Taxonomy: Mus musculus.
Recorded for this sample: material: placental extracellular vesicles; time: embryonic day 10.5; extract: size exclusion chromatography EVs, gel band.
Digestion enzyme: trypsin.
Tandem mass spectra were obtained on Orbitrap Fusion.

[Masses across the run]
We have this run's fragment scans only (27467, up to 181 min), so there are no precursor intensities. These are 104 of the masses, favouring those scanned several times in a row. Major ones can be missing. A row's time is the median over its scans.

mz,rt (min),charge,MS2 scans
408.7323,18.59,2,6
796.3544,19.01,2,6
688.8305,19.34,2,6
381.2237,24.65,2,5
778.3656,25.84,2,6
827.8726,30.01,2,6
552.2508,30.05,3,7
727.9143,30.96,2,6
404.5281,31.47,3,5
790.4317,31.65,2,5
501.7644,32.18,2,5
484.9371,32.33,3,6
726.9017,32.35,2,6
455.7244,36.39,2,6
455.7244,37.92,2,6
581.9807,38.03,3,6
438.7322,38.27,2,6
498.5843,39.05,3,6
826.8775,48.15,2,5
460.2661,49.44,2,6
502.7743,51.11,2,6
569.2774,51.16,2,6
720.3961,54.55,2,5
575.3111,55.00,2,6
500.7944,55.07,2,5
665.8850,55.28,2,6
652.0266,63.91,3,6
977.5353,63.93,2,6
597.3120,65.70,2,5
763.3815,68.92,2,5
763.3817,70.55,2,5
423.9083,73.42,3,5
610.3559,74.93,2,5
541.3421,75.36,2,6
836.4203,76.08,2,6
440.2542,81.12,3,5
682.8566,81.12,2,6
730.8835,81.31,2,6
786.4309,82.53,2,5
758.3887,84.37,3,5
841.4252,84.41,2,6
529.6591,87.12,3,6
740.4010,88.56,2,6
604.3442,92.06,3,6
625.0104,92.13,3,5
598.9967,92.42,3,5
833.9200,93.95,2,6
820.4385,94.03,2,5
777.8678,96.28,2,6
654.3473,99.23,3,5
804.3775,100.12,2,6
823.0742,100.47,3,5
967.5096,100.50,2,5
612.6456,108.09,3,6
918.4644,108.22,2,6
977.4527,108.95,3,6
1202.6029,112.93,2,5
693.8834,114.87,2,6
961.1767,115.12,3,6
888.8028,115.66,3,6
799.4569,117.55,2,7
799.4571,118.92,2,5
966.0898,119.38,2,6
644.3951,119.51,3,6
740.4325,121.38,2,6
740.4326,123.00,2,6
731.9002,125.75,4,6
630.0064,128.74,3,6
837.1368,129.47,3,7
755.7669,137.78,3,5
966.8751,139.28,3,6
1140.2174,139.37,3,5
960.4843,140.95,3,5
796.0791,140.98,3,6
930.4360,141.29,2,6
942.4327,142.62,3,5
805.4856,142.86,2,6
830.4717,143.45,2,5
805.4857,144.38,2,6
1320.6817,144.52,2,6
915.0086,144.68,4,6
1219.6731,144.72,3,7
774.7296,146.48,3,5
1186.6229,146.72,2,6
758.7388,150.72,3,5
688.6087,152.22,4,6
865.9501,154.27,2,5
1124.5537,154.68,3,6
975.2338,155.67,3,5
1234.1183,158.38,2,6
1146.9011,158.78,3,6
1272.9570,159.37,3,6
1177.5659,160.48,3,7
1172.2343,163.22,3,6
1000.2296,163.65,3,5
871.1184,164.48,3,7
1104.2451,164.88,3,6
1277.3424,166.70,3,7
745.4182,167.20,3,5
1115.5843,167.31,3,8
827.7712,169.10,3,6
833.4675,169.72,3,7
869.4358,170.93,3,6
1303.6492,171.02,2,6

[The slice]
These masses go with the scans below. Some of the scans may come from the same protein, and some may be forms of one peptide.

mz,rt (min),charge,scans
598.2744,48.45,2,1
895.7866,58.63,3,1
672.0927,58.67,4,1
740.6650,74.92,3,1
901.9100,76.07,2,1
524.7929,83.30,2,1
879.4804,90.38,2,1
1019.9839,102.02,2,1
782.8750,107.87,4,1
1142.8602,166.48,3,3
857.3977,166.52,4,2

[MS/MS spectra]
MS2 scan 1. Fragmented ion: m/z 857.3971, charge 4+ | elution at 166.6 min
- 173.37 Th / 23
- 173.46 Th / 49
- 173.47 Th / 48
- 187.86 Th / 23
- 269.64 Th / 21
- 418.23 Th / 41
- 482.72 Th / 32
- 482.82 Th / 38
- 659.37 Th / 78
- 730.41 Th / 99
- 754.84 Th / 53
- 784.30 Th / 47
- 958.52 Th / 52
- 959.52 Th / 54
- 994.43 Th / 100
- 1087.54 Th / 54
Peak labels:
418.23 → y4
659.37 → y7 +AAV
730.41 → y8 +A
958.52 → y10 +DI
784.30 → b7
994.43 → b9 +PI
959.52 → y10 iso1
Likeliest peptide: NPAPC[+58.0055]QDPITGENLASC[+58.0055]LQAEAEDIAAAVEAAK
ID confidence: tentative
From: Aldehyde dehydrogenase family 16 member A1 (Aldh16a1, Q571I9), if the peptide is right

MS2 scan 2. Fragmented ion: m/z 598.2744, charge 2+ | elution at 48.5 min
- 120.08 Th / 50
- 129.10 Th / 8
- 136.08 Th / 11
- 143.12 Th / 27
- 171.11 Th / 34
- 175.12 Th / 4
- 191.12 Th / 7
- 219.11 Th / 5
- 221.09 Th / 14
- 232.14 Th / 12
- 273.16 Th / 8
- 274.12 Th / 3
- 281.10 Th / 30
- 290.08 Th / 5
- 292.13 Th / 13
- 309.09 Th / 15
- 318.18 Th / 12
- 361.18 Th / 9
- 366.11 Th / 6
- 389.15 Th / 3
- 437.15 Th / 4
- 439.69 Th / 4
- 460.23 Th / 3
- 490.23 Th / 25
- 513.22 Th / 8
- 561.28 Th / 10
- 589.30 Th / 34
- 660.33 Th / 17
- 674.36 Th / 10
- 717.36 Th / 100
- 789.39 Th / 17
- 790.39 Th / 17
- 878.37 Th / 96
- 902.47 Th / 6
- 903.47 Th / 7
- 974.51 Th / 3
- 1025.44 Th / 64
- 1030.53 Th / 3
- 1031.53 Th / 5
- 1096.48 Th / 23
Peak labels:
175.12 → y1 +R
232.14 → y2 +G
361.18 → y3 +E
490.23 → y4 +E
589.30 → y5 +V
660.33 → y6 +A
717.36 → y7 +G
878.37 → y8 +C[+58.0055]
439.69 → y8++
1025.44 → y9 +F
513.22 → y9++
1096.48 → y10 +A
171.11 → b2 +VA
318.18 → b3 +F
143.12 → a2
191.12 → int. AF-CO
219.11 → int. AF
281.10 → int. FC[+58.0055]-CO
290.08 → int. C[+58.0055]GA
309.09 → int. FC[+58.0055]
366.11 → int. FC[+58.0055]G
389.15 → int. C[+58.0055]GAV
437.15 → int. AFC[+58.0055]G
120.08 → Imm-F
Likeliest peptide: VAFC[+58.0055]GAVEEGR
ID confidence: good
From: Aldehyde dehydrogenase family 16 member A1 (Aldh16a1, Q571I9)
Likely co-fragmented peptide: YGALDLTNNGR (2+), giving b2 221.09, b3 292.13, y4 460.23, y5 561.28, y6 674.36, y7 789.39, y8 902.47, y10 1030.53

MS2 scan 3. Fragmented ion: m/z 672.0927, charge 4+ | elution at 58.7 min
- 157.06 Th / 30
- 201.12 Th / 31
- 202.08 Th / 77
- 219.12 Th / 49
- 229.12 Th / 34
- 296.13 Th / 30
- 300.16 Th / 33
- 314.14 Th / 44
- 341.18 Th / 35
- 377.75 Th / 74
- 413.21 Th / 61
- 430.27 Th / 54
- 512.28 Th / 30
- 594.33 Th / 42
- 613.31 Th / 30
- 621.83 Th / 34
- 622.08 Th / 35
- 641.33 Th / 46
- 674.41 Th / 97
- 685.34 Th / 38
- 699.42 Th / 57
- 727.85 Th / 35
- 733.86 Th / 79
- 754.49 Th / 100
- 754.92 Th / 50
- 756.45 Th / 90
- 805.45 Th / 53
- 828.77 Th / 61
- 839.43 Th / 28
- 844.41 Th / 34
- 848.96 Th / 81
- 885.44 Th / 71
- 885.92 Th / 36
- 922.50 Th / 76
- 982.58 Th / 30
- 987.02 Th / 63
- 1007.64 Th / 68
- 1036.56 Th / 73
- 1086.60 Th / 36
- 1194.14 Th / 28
Peak labels:
430.27 → y4
754.49 → y7 +PVK
377.75 → y7++
1007.64 → y10 +PGV
674.41 → y13++ +PDK
754.92 → y14++ +C[+58.0055]
805.45 → y15++ +T
848.96 → y16++ +S
922.50 → y17++ +F
987.02 → y18++ +E
1036.56 → y19++ +V
1194.14 → y22++ +SEV
828.77 → y23+++ +P
621.83 → y23++++
202.08 → b2 +SN
201.12 → int. EV-CO
229.12 → int. EV
296.13 → int. PSE-H2O
314.14 → int. PSE
341.18 → int. PDK
413.21 → int. PSEV
512.28 → int. PSEVV
594.33 → int. PDKPGV
641.33 → int. PSEVVE
622.08 → y23++++ iso1
Likeliest peptide: SNPSEVVEFSTC[+58.0055]PDKPGVPVKPSVK
ID confidence: good
From: Fibronectin type-III domain-containing protein 3A (Fndc3a, Q8BX90)

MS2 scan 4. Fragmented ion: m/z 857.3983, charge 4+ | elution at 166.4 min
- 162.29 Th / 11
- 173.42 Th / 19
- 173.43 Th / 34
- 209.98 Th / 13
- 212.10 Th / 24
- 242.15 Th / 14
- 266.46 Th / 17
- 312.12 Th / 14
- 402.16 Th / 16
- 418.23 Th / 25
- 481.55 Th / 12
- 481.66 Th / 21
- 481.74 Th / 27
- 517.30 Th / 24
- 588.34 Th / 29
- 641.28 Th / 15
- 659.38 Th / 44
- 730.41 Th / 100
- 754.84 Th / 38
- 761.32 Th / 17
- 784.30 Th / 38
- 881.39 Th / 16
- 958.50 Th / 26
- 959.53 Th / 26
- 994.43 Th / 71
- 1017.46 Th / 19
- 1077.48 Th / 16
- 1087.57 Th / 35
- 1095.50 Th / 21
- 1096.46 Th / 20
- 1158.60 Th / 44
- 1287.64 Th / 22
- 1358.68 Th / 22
Peak labels:
418.23 → y4
517.30 → y5 +V
588.34 → y6 +A
659.38 → y7 +A
730.41 → y8 +A
958.50 → y10 +DI
1087.57 → y11 +E
1158.60 → y12 +A
1287.64 → y13 +E
1358.68 → y14 +A
212.10 → b2 +NP
784.30 → b7
994.43 → b9 +PI
1095.50 → b10 +T
1077.48 → b10-H2O
242.15 → int. LQ
402.16 → int. TGEN
Likeliest peptide: NPAPC[+58.0055]QDPITGENLASC[+58.0055]LQAEAEDIAAAVEAAK
ID confidence: good
From: Aldehyde dehydrogenase family 16 member A1 (Aldh16a1, Q571I9)

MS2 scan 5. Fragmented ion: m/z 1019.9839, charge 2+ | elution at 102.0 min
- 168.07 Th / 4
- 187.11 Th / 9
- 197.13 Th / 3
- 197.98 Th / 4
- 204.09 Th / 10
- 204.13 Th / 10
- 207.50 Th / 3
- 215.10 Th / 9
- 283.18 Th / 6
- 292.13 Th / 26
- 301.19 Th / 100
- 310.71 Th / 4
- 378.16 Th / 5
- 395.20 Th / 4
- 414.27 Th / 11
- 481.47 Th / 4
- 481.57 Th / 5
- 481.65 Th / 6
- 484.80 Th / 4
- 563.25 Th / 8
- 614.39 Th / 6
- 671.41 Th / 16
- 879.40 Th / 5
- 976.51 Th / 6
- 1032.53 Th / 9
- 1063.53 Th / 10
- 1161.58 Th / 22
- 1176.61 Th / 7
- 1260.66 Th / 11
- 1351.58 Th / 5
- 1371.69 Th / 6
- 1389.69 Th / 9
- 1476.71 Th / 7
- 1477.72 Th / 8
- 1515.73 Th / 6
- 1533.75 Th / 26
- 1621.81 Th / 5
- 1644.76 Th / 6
Peak labels:
204.13 → y2 +GK
301.19 → y3 +P
414.27 → y4 +L
614.39 → y6 +SL
671.41 → y7 +G
1032.53 → y10 +C[+58.0055]TV
1161.58 → y11 +E
1260.66 → y12 +V
1389.69 → y13 +E
1476.71 → y14 +S
1533.75 → y15 +G
215.10 → b2 +DV
378.16 → b3 +Y
563.25 → b5 +QG
283.18 → y3-H2O
1371.69 → y13-H2O
1515.73 → y15-H2O
187.11 → a2
292.13 → int. YQ
1477.72 → y14 iso1
Likeliest peptide: DVYQGSEVEC[+58.0055]TVGSLLPGK
ID confidence: good
From: Fibronectin type-III domain-containing protein 3A (Fndc3a, Q8BX90)

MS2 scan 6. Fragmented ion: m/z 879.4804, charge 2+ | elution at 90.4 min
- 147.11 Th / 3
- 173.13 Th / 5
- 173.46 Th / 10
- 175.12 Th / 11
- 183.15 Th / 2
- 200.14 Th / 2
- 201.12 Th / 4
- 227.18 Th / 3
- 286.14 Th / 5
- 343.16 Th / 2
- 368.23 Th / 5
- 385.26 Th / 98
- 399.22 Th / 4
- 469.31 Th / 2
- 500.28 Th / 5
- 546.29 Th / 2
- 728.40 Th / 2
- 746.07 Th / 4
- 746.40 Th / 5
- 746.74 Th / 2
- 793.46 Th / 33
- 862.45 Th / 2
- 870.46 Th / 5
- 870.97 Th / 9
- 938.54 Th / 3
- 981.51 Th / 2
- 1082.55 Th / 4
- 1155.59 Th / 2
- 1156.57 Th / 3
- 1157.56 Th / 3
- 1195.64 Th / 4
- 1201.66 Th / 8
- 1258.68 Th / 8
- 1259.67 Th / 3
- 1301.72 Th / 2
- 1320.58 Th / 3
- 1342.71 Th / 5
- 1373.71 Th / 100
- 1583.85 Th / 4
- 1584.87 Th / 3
Peak labels:
175.12 → y1 +R
385.26 → y3 +PI
500.28 → y4 +D
728.40 → y6 +VE
793.46 → y13++
286.14 → b3 +GDL
399.22 → b4 +L
546.29 → b5 +F
1258.68 → b11
1373.71 → b12 +D
1583.85 → b14 +PI
368.23 → y3-NH3
981.51 → y8-NH3
1082.55 → y9-NH3
1195.64 → y10-NH3
1342.71 → y11-NH3
870.97 → prec-NH3++
227.18 → int. LL
1259.67 → b11 iso1
1584.87 → b14 iso1
Likeliest peptide: GDLLFLTNRVEDPIR
ID confidence: firm
From: Signal peptidase complex catalytic subunit SEC11A (Sec11a, Q9R0P6)

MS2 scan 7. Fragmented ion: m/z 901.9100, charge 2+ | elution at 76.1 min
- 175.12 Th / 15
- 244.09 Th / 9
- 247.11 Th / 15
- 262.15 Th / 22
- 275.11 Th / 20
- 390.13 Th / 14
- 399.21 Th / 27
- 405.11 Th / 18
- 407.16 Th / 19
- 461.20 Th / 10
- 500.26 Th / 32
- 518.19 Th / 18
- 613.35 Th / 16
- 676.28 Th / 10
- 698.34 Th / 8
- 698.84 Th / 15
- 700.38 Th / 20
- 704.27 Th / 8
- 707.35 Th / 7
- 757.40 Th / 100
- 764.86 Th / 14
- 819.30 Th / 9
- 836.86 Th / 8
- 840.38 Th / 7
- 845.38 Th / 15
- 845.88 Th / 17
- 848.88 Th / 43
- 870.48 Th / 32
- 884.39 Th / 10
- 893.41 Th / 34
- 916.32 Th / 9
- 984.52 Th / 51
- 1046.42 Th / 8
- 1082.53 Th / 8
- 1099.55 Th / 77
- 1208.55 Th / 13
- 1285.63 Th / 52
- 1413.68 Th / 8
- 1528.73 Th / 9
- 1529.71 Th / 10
Peak labels:
175.12 → y1 +R
262.15 → y2 +S
399.21 → y3 +H
500.26 → y4 +T
613.35 → y5 +L
700.38 → y6 +S
757.40 → y7 +G
870.48 → y8 +L
984.52 → y9 +N
1099.55 → y10 +D
1285.63 → y11 +W
1413.68 → y12 +Q
707.35 → y12++
1528.73 → y13 +D
764.86 → y13++
845.38 → y14++ +C[+58.0055]
275.11 → b2 +IC[+58.0055]
390.13 → b3 +D
518.19 → b4 +Q
704.27 → b5 +W
819.30 → b6 +D
1046.42 → b8 +NL
1082.53 → y10-NH3
698.34 → y12-H2O++
698.84 → y12-NH3++
836.86 → y14-NH3++
916.32 → b7-NH3
247.11 → a2
676.28 → a5
893.41 → prec-NH3++
244.09 → int. DQ
405.11 → int. C[+58.0055]DQ
845.88 → y14++ iso1
1529.71 → y13 iso1
Likeliest peptide: IC[+58.0055]DQWDNLGSLTHSR
ID confidence: good
From: Alpha-actinin-4 (Actn4, P57780)

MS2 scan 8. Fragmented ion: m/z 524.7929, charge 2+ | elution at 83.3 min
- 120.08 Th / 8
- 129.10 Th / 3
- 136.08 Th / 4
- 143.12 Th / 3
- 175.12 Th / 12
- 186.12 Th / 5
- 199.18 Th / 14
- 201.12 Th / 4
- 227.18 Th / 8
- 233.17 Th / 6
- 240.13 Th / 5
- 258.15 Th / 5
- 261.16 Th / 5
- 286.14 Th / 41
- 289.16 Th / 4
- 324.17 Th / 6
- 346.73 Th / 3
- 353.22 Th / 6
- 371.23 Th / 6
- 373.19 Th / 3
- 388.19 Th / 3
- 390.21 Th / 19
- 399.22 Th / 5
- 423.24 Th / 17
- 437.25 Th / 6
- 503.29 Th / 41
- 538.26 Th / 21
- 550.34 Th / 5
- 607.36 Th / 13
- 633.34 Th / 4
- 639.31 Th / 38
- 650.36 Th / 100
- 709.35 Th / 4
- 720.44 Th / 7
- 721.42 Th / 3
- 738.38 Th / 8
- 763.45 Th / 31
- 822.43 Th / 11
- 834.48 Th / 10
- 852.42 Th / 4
Compared with scan 6, the neutral mass is about 709.38 Da lighter. Recurring here: that scan's b3, b4 and y1.
Peak labels:
175.12 → y1 +R
289.16 → y2 +N
390.21 → y3 +T
503.29 → y4 +L
650.36 → y5 +F
763.45 → y6 +L
286.14 → b3 +GDL
399.22 → b4 +L
373.19 → y3-NH3
633.34 → y5-NH3
258.15 → a3
371.23 → a4
199.18 → int. LL-CO
227.18 → int. LL
233.17 → int. LF-CO
261.16 → int. LF
120.08 → Imm-F
Likeliest peptide: GDLLFLTNR
ID confidence: firm
From: Signal peptidase complex catalytic subunit SEC11A (Sec11a, Q9R0P6)
Likely co-fragmented peptide: VSHLLGINVTDFTR (3+), giving b3 324.17, y3 423.24, b4 437.25, y4 538.26, b5 550.34, b6 607.36, y5 639.31, b7 720.44, y6 738.38, b8 834.48, y7 852.42

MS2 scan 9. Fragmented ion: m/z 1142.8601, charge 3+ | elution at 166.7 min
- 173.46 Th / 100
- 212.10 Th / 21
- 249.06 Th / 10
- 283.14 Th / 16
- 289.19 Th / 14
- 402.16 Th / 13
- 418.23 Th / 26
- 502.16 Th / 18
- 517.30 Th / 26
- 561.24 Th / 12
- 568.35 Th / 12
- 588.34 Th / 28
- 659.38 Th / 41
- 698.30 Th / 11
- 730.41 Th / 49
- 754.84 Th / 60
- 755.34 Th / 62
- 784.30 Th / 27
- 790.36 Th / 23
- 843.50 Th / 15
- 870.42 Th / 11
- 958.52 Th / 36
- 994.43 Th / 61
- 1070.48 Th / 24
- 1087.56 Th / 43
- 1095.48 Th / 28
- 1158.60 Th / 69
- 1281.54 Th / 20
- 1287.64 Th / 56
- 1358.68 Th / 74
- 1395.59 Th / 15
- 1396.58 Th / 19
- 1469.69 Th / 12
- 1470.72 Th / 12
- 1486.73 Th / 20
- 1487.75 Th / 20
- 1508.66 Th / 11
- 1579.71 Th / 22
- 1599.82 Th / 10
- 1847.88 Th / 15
The same neutral mass as scan 4, in a different charge state and at about the same time. Shared peaks include scan 4's y6, y7, y8, y10, y11, y12, y13 and y14.
Peak labels:
289.19 → y3 +AAK
418.23 → y4 +E
517.30 → y5 +V
588.34 → y6 +A
659.38 → y7 +A
730.41 → y8 +A
843.50 → y9 +I
958.52 → y10 +D
1087.56 → y11 +E
1158.60 → y12 +A
1287.64 → y13 +E
1358.68 → y14 +A
1486.73 → y15 +Q
1599.82 → y16 +L
1847.88 → y18 +SC[+58.0055]
212.10 → b2 +NP
283.14 → b3 +A
784.30 → b7
994.43 → b9 +PI
1095.48 → b10 +T
1281.54 → b12 +GE
1395.59 → b13 +N
1508.66 → b14 +L
1579.71 → b15 +A
1469.69 → y15-NH3
249.06 → int. SC[+58.0055]
402.16 → int. TGEN
502.16 → int. PC[+58.0055]QD
1396.58 → b13 iso1
1470.72 → y15-NH3 iso1
1487.75 → y15 iso1
Likeliest peptide: NPAPC[+58.0055]QDPITGENLASC[+58.0055]LQAEAEDIAAAVEAAK
ID confidence: good
From: Aldehyde dehydrogenase family 16 member A1 (Aldh16a1, Q571I9)

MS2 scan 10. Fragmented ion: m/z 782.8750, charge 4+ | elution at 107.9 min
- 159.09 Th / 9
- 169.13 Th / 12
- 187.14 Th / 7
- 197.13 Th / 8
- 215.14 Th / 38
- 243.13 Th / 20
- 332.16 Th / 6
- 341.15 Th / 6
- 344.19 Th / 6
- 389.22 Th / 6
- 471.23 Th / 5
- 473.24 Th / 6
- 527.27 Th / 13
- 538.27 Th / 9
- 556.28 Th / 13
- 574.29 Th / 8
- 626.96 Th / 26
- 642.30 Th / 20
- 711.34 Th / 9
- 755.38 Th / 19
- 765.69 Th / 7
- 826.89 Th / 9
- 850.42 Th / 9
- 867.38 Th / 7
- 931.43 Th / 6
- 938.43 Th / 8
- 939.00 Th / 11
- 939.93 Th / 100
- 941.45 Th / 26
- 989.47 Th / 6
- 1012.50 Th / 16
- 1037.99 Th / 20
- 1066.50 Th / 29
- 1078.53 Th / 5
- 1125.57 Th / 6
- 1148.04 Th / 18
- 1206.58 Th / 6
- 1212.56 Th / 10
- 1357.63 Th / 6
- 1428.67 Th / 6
Peak labels:
527.27 → y4
642.30 → y5 +D
755.38 → y6 +L
941.45 → y7 +W
471.23 → y7++
1012.50 → y8 +A
1125.57 → y9 +L
1357.63 → y11 +C[+58.0055]A
1428.67 → y12 +A
826.89 → y14++ +SH
939.93 → y16++ +PE
626.96 → y16+++
989.47 → y17++ +V
1037.99 → y18++ +P
1066.50 → y19++ +G
711.34 → y19+++
1148.04 → y20++ +Y
765.69 → y20+++
1212.56 → y21++ +E
243.13 → b2 +EI
931.43 → y16-NH3++
473.24 → b4-H2O
574.29 → b5-H2O
215.14 → a2
169.13 → int. PV-CO
197.13 → int. PV
344.19 → int. TLE
159.09 → Imm-W
Likeliest peptide: EIFTTLEYGPVPESHAC[+58.0055]ALAWLDTHNR
ID confidence: good
From: Aldehyde dehydrogenase family 16 member A1 (Aldh16a1, Q571I9)

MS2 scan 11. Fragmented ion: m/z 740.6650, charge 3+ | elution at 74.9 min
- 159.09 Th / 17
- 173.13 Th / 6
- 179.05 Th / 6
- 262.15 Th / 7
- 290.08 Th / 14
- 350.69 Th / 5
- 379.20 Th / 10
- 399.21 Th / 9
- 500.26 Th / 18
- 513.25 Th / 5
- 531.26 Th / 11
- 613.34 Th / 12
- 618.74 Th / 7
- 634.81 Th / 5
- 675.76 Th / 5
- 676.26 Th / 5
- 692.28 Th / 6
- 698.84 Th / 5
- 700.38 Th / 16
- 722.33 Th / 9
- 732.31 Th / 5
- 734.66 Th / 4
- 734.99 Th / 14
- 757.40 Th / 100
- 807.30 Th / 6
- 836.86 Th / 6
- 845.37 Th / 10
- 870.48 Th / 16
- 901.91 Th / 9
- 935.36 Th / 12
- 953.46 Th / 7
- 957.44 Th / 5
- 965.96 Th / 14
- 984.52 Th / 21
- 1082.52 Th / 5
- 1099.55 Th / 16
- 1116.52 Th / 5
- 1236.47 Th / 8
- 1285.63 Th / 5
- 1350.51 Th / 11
Against scan 7, this peptide measures about 417.17 Da heavier. The peaks in common include that scan's y5, y6, y7, y8, y9, y10, y11 and y14++. Shifted by that mass: scan 7's b2 to 692.28 (b5 here), b3 to 807.30 (b6 here), b4 to 935.36 (b7 here), b6 to 1236.47 (b9 here).
Peak labels:
262.15 → y2 +SR
399.21 → y3 +H
500.26 → y4 +T
613.34 → y5 +L
700.38 → y6 +S
350.69 → y6++
757.40 → y7 +G
379.20 → y7++
870.48 → y8 +L
984.52 → y9 +N
1099.55 → y10 +D
1285.63 → y11 +W
845.37 → y14++ +C[+58.0055]DQ
901.91 → y15++ +I
965.96 → y16++ +K
290.08 → b2 +C[+58.0055]Q
531.26 → b4 +KI
692.28 → b5 +C[+58.0055]
807.30 → b6 +D
935.36 → b7 +Q
1236.47 → b9 +WD
618.74 → b9++
1350.51 → b10 +N
675.76 → b10++
1082.52 → y10-NH3
634.81 → y11-NH3++
698.84 → y12-NH3++
836.86 → y14-NH3++
957.44 → y16-NH3++
513.25 → b4-H2O
734.66 → prec-H2O+++
734.99 → prec-NH3+++
159.09 → Imm-W
676.26 → b10++ iso1
Likeliest peptide: C[+58.0055]QKIC[+58.0055]DQWDNLGSLTHSR
ID confidence: good
From: Alpha-actinin-4 (Actn4, P57780)

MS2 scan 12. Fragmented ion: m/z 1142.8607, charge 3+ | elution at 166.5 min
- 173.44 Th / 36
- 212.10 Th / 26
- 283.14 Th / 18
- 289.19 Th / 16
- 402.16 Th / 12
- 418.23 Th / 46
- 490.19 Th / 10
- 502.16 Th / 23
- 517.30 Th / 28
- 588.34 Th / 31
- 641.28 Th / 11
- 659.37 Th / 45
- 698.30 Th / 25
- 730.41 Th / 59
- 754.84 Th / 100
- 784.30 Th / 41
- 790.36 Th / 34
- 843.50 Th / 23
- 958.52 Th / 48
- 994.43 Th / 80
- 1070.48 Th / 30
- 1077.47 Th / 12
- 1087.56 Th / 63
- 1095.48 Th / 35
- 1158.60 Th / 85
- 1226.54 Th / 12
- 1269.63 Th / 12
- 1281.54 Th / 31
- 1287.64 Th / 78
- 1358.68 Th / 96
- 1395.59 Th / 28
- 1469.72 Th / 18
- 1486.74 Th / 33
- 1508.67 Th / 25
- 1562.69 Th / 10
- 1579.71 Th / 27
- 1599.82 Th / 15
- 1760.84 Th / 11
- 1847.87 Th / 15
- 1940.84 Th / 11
The same precursor as scan 9 and at about the same time. Recurring here: that scan's y10, y11, y12, y13, y14, y15, y16 and y18.
Peak labels:
289.19 → y3 +AAK
418.23 → y4 +E
517.30 → y5 +V
588.34 → y6 +A
659.37 → y7 +A
730.41 → y8 +A
843.50 → y9 +I
958.52 → y10 +D
1087.56 → y11 +E
1158.60 → y12 +A
1287.64 → y13 +E
1358.68 → y14 +A
1486.74 → y15 +Q
1599.82 → y16 +L
1760.84 → y17 +C[+58.0055]
1847.87 → y18 +S
212.10 → b2 +NP
283.14 → b3 +A
784.30 → b7
994.43 → b9 +PI
1095.48 → b10 +T
1281.54 → b12 +GE
1395.59 → b13 +N
1508.67 → b14 +L
1579.71 → b15 +A
1940.84 → b18 +SC[+58.0055]L
1269.63 → y13-H2O
1469.72 → y15-NH3
1077.47 → b10-H2O
1562.69 → b15-NH3
402.16 → int. TGEN
490.19 → int. SC[+58.0055]LQ
502.16 → int. PC[+58.0055]QD
Likeliest peptide: NPAPC[+58.0055]QDPITGENLASC[+58.0055]LQAEAEDIAAAVEAAK
ID confidence: fair
Runners-up: PNAPC[+58.0055]QDPITGENLASC[+58.0055]LQAEAEDIAAAVEAAK, speculative
Two adjacent residues could be the other way round.
From: Aldehyde dehydrogenase family 16 member A1 (Aldh16a1, Q571I9), if the peptide is right

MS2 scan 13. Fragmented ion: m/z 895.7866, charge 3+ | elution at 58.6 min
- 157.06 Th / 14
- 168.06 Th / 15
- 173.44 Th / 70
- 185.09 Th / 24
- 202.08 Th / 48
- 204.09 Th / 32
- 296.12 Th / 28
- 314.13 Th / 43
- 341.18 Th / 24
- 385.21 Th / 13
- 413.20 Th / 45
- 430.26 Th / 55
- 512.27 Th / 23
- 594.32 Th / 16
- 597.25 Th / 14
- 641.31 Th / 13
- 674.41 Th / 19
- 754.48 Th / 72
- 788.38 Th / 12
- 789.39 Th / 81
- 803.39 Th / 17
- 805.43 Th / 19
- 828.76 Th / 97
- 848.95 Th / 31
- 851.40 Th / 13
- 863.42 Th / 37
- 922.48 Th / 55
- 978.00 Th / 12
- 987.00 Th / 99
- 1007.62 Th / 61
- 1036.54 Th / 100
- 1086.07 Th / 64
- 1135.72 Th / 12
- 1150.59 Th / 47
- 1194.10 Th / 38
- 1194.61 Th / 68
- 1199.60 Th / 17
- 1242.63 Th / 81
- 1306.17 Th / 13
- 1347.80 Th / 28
Same neutral mass as scan 3, at another charge and at about the same time. The peaks in common include scan 3's y10, y13++, y15++, y16++, y17++, y18++, y19++ and y23+++.
Peak labels:
430.26 → y4
754.48 → y7 +PVK
1007.62 → y10 +PGV
1135.72 → y11 +K
1347.80 → y13 +PD
674.41 → y13++
805.43 → y15++ +TC[+58.0055]
848.95 → y16++ +S
922.48 → y17++ +F
987.00 → y18++ +E
1036.54 → y19++ +V
1086.07 → y20++ +V
1150.59 → y21++ +E
1194.10 → y22++ +S
1242.63 → y23++ +P
828.76 → y23+++
202.08 → b2 +SN
978.00 → y18-H2O++
597.25 → b6-NH3
185.09 → int. PS
296.12 → int. PSE-H2O
314.13 → int. PSE
341.18 → int. PDK
413.20 → int. PSEV
512.27 → int. PSEVV
594.32 → int. PDKPGV
641.31 → int. PSEVVE
1194.61 → y22++ iso1
Likeliest peptide: SNPSEVVEFSTC[+58.0055]PDKPGVPVKPSVK
ID confidence: good
From: Fibronectin type-III domain-containing protein 3A (Fndc3a, Q8BX90)

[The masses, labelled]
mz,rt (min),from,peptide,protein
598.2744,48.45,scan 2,VAFC[+58.0055]GAVEEGR,Aldh16a1
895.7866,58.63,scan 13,SNPSEVVEFSTC[+58.0055]PDKPGVPVKPSVK,Fndc3a
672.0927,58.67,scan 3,SNPSEVVEFSTC[+58.0055]PDKPGVPVKPSVK,Fndc3a
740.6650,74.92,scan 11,C[+58.0055]QKIC[+58.0055]DQWDNLGSLTHSR,Actn4
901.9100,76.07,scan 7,IC[+58.0055]DQWDNLGSLTHSR,Actn4
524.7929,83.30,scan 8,GDLLFLTNR,Sec11a
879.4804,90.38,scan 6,GDLLFLTNRVEDPIR,Sec11a
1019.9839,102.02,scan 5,DVYQGSEVEC[+58.0055]TVGSLLPGK,Fndc3a
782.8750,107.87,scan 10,EIFTTLEYGPVPESHAC[+58.0055]ALAWLDTHNR,Aldh16a1
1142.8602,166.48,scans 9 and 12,NPAPC[+58.0055]QDPITGENLASC[+58.0055]LQAEAEDIAAAVEAAK,Aldh16a1
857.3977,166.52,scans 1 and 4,NPAPC[+58.0055]QDPITGENLASC[+58.0055]LQAEAEDIAAAVEAAK,Aldh16a1

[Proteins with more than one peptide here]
- Scans 2, 4, 9 and 10: 3 peptides of Aldehyde dehydrogenase family 16 member A1 (Aldh16a1, Q571I9). These scans cover residues 12-38, 55-87 and 246-256 of its 802 residues. Scans 1 and 12 may belong here too.
- Scans 3, 5 and 13: 2 peptides of Fibronectin type-III domain-containing protein 3A (Fndc3a, Q8BX90). These scans cover residues 549-573 and 711-729 of its 1198 residues.
- Scans 6 and 8: 2 peptides of Signal peptidase complex catalytic subunit SEC11A (Sec11a, Q9R0P6). These scans cover residues 64-78 of its 179 residues.
- Scans 7 and 11: 2 peptides of Alpha-actinin-4 (Actn4, P57780). These scans cover residues 496-513 of its 912 residues.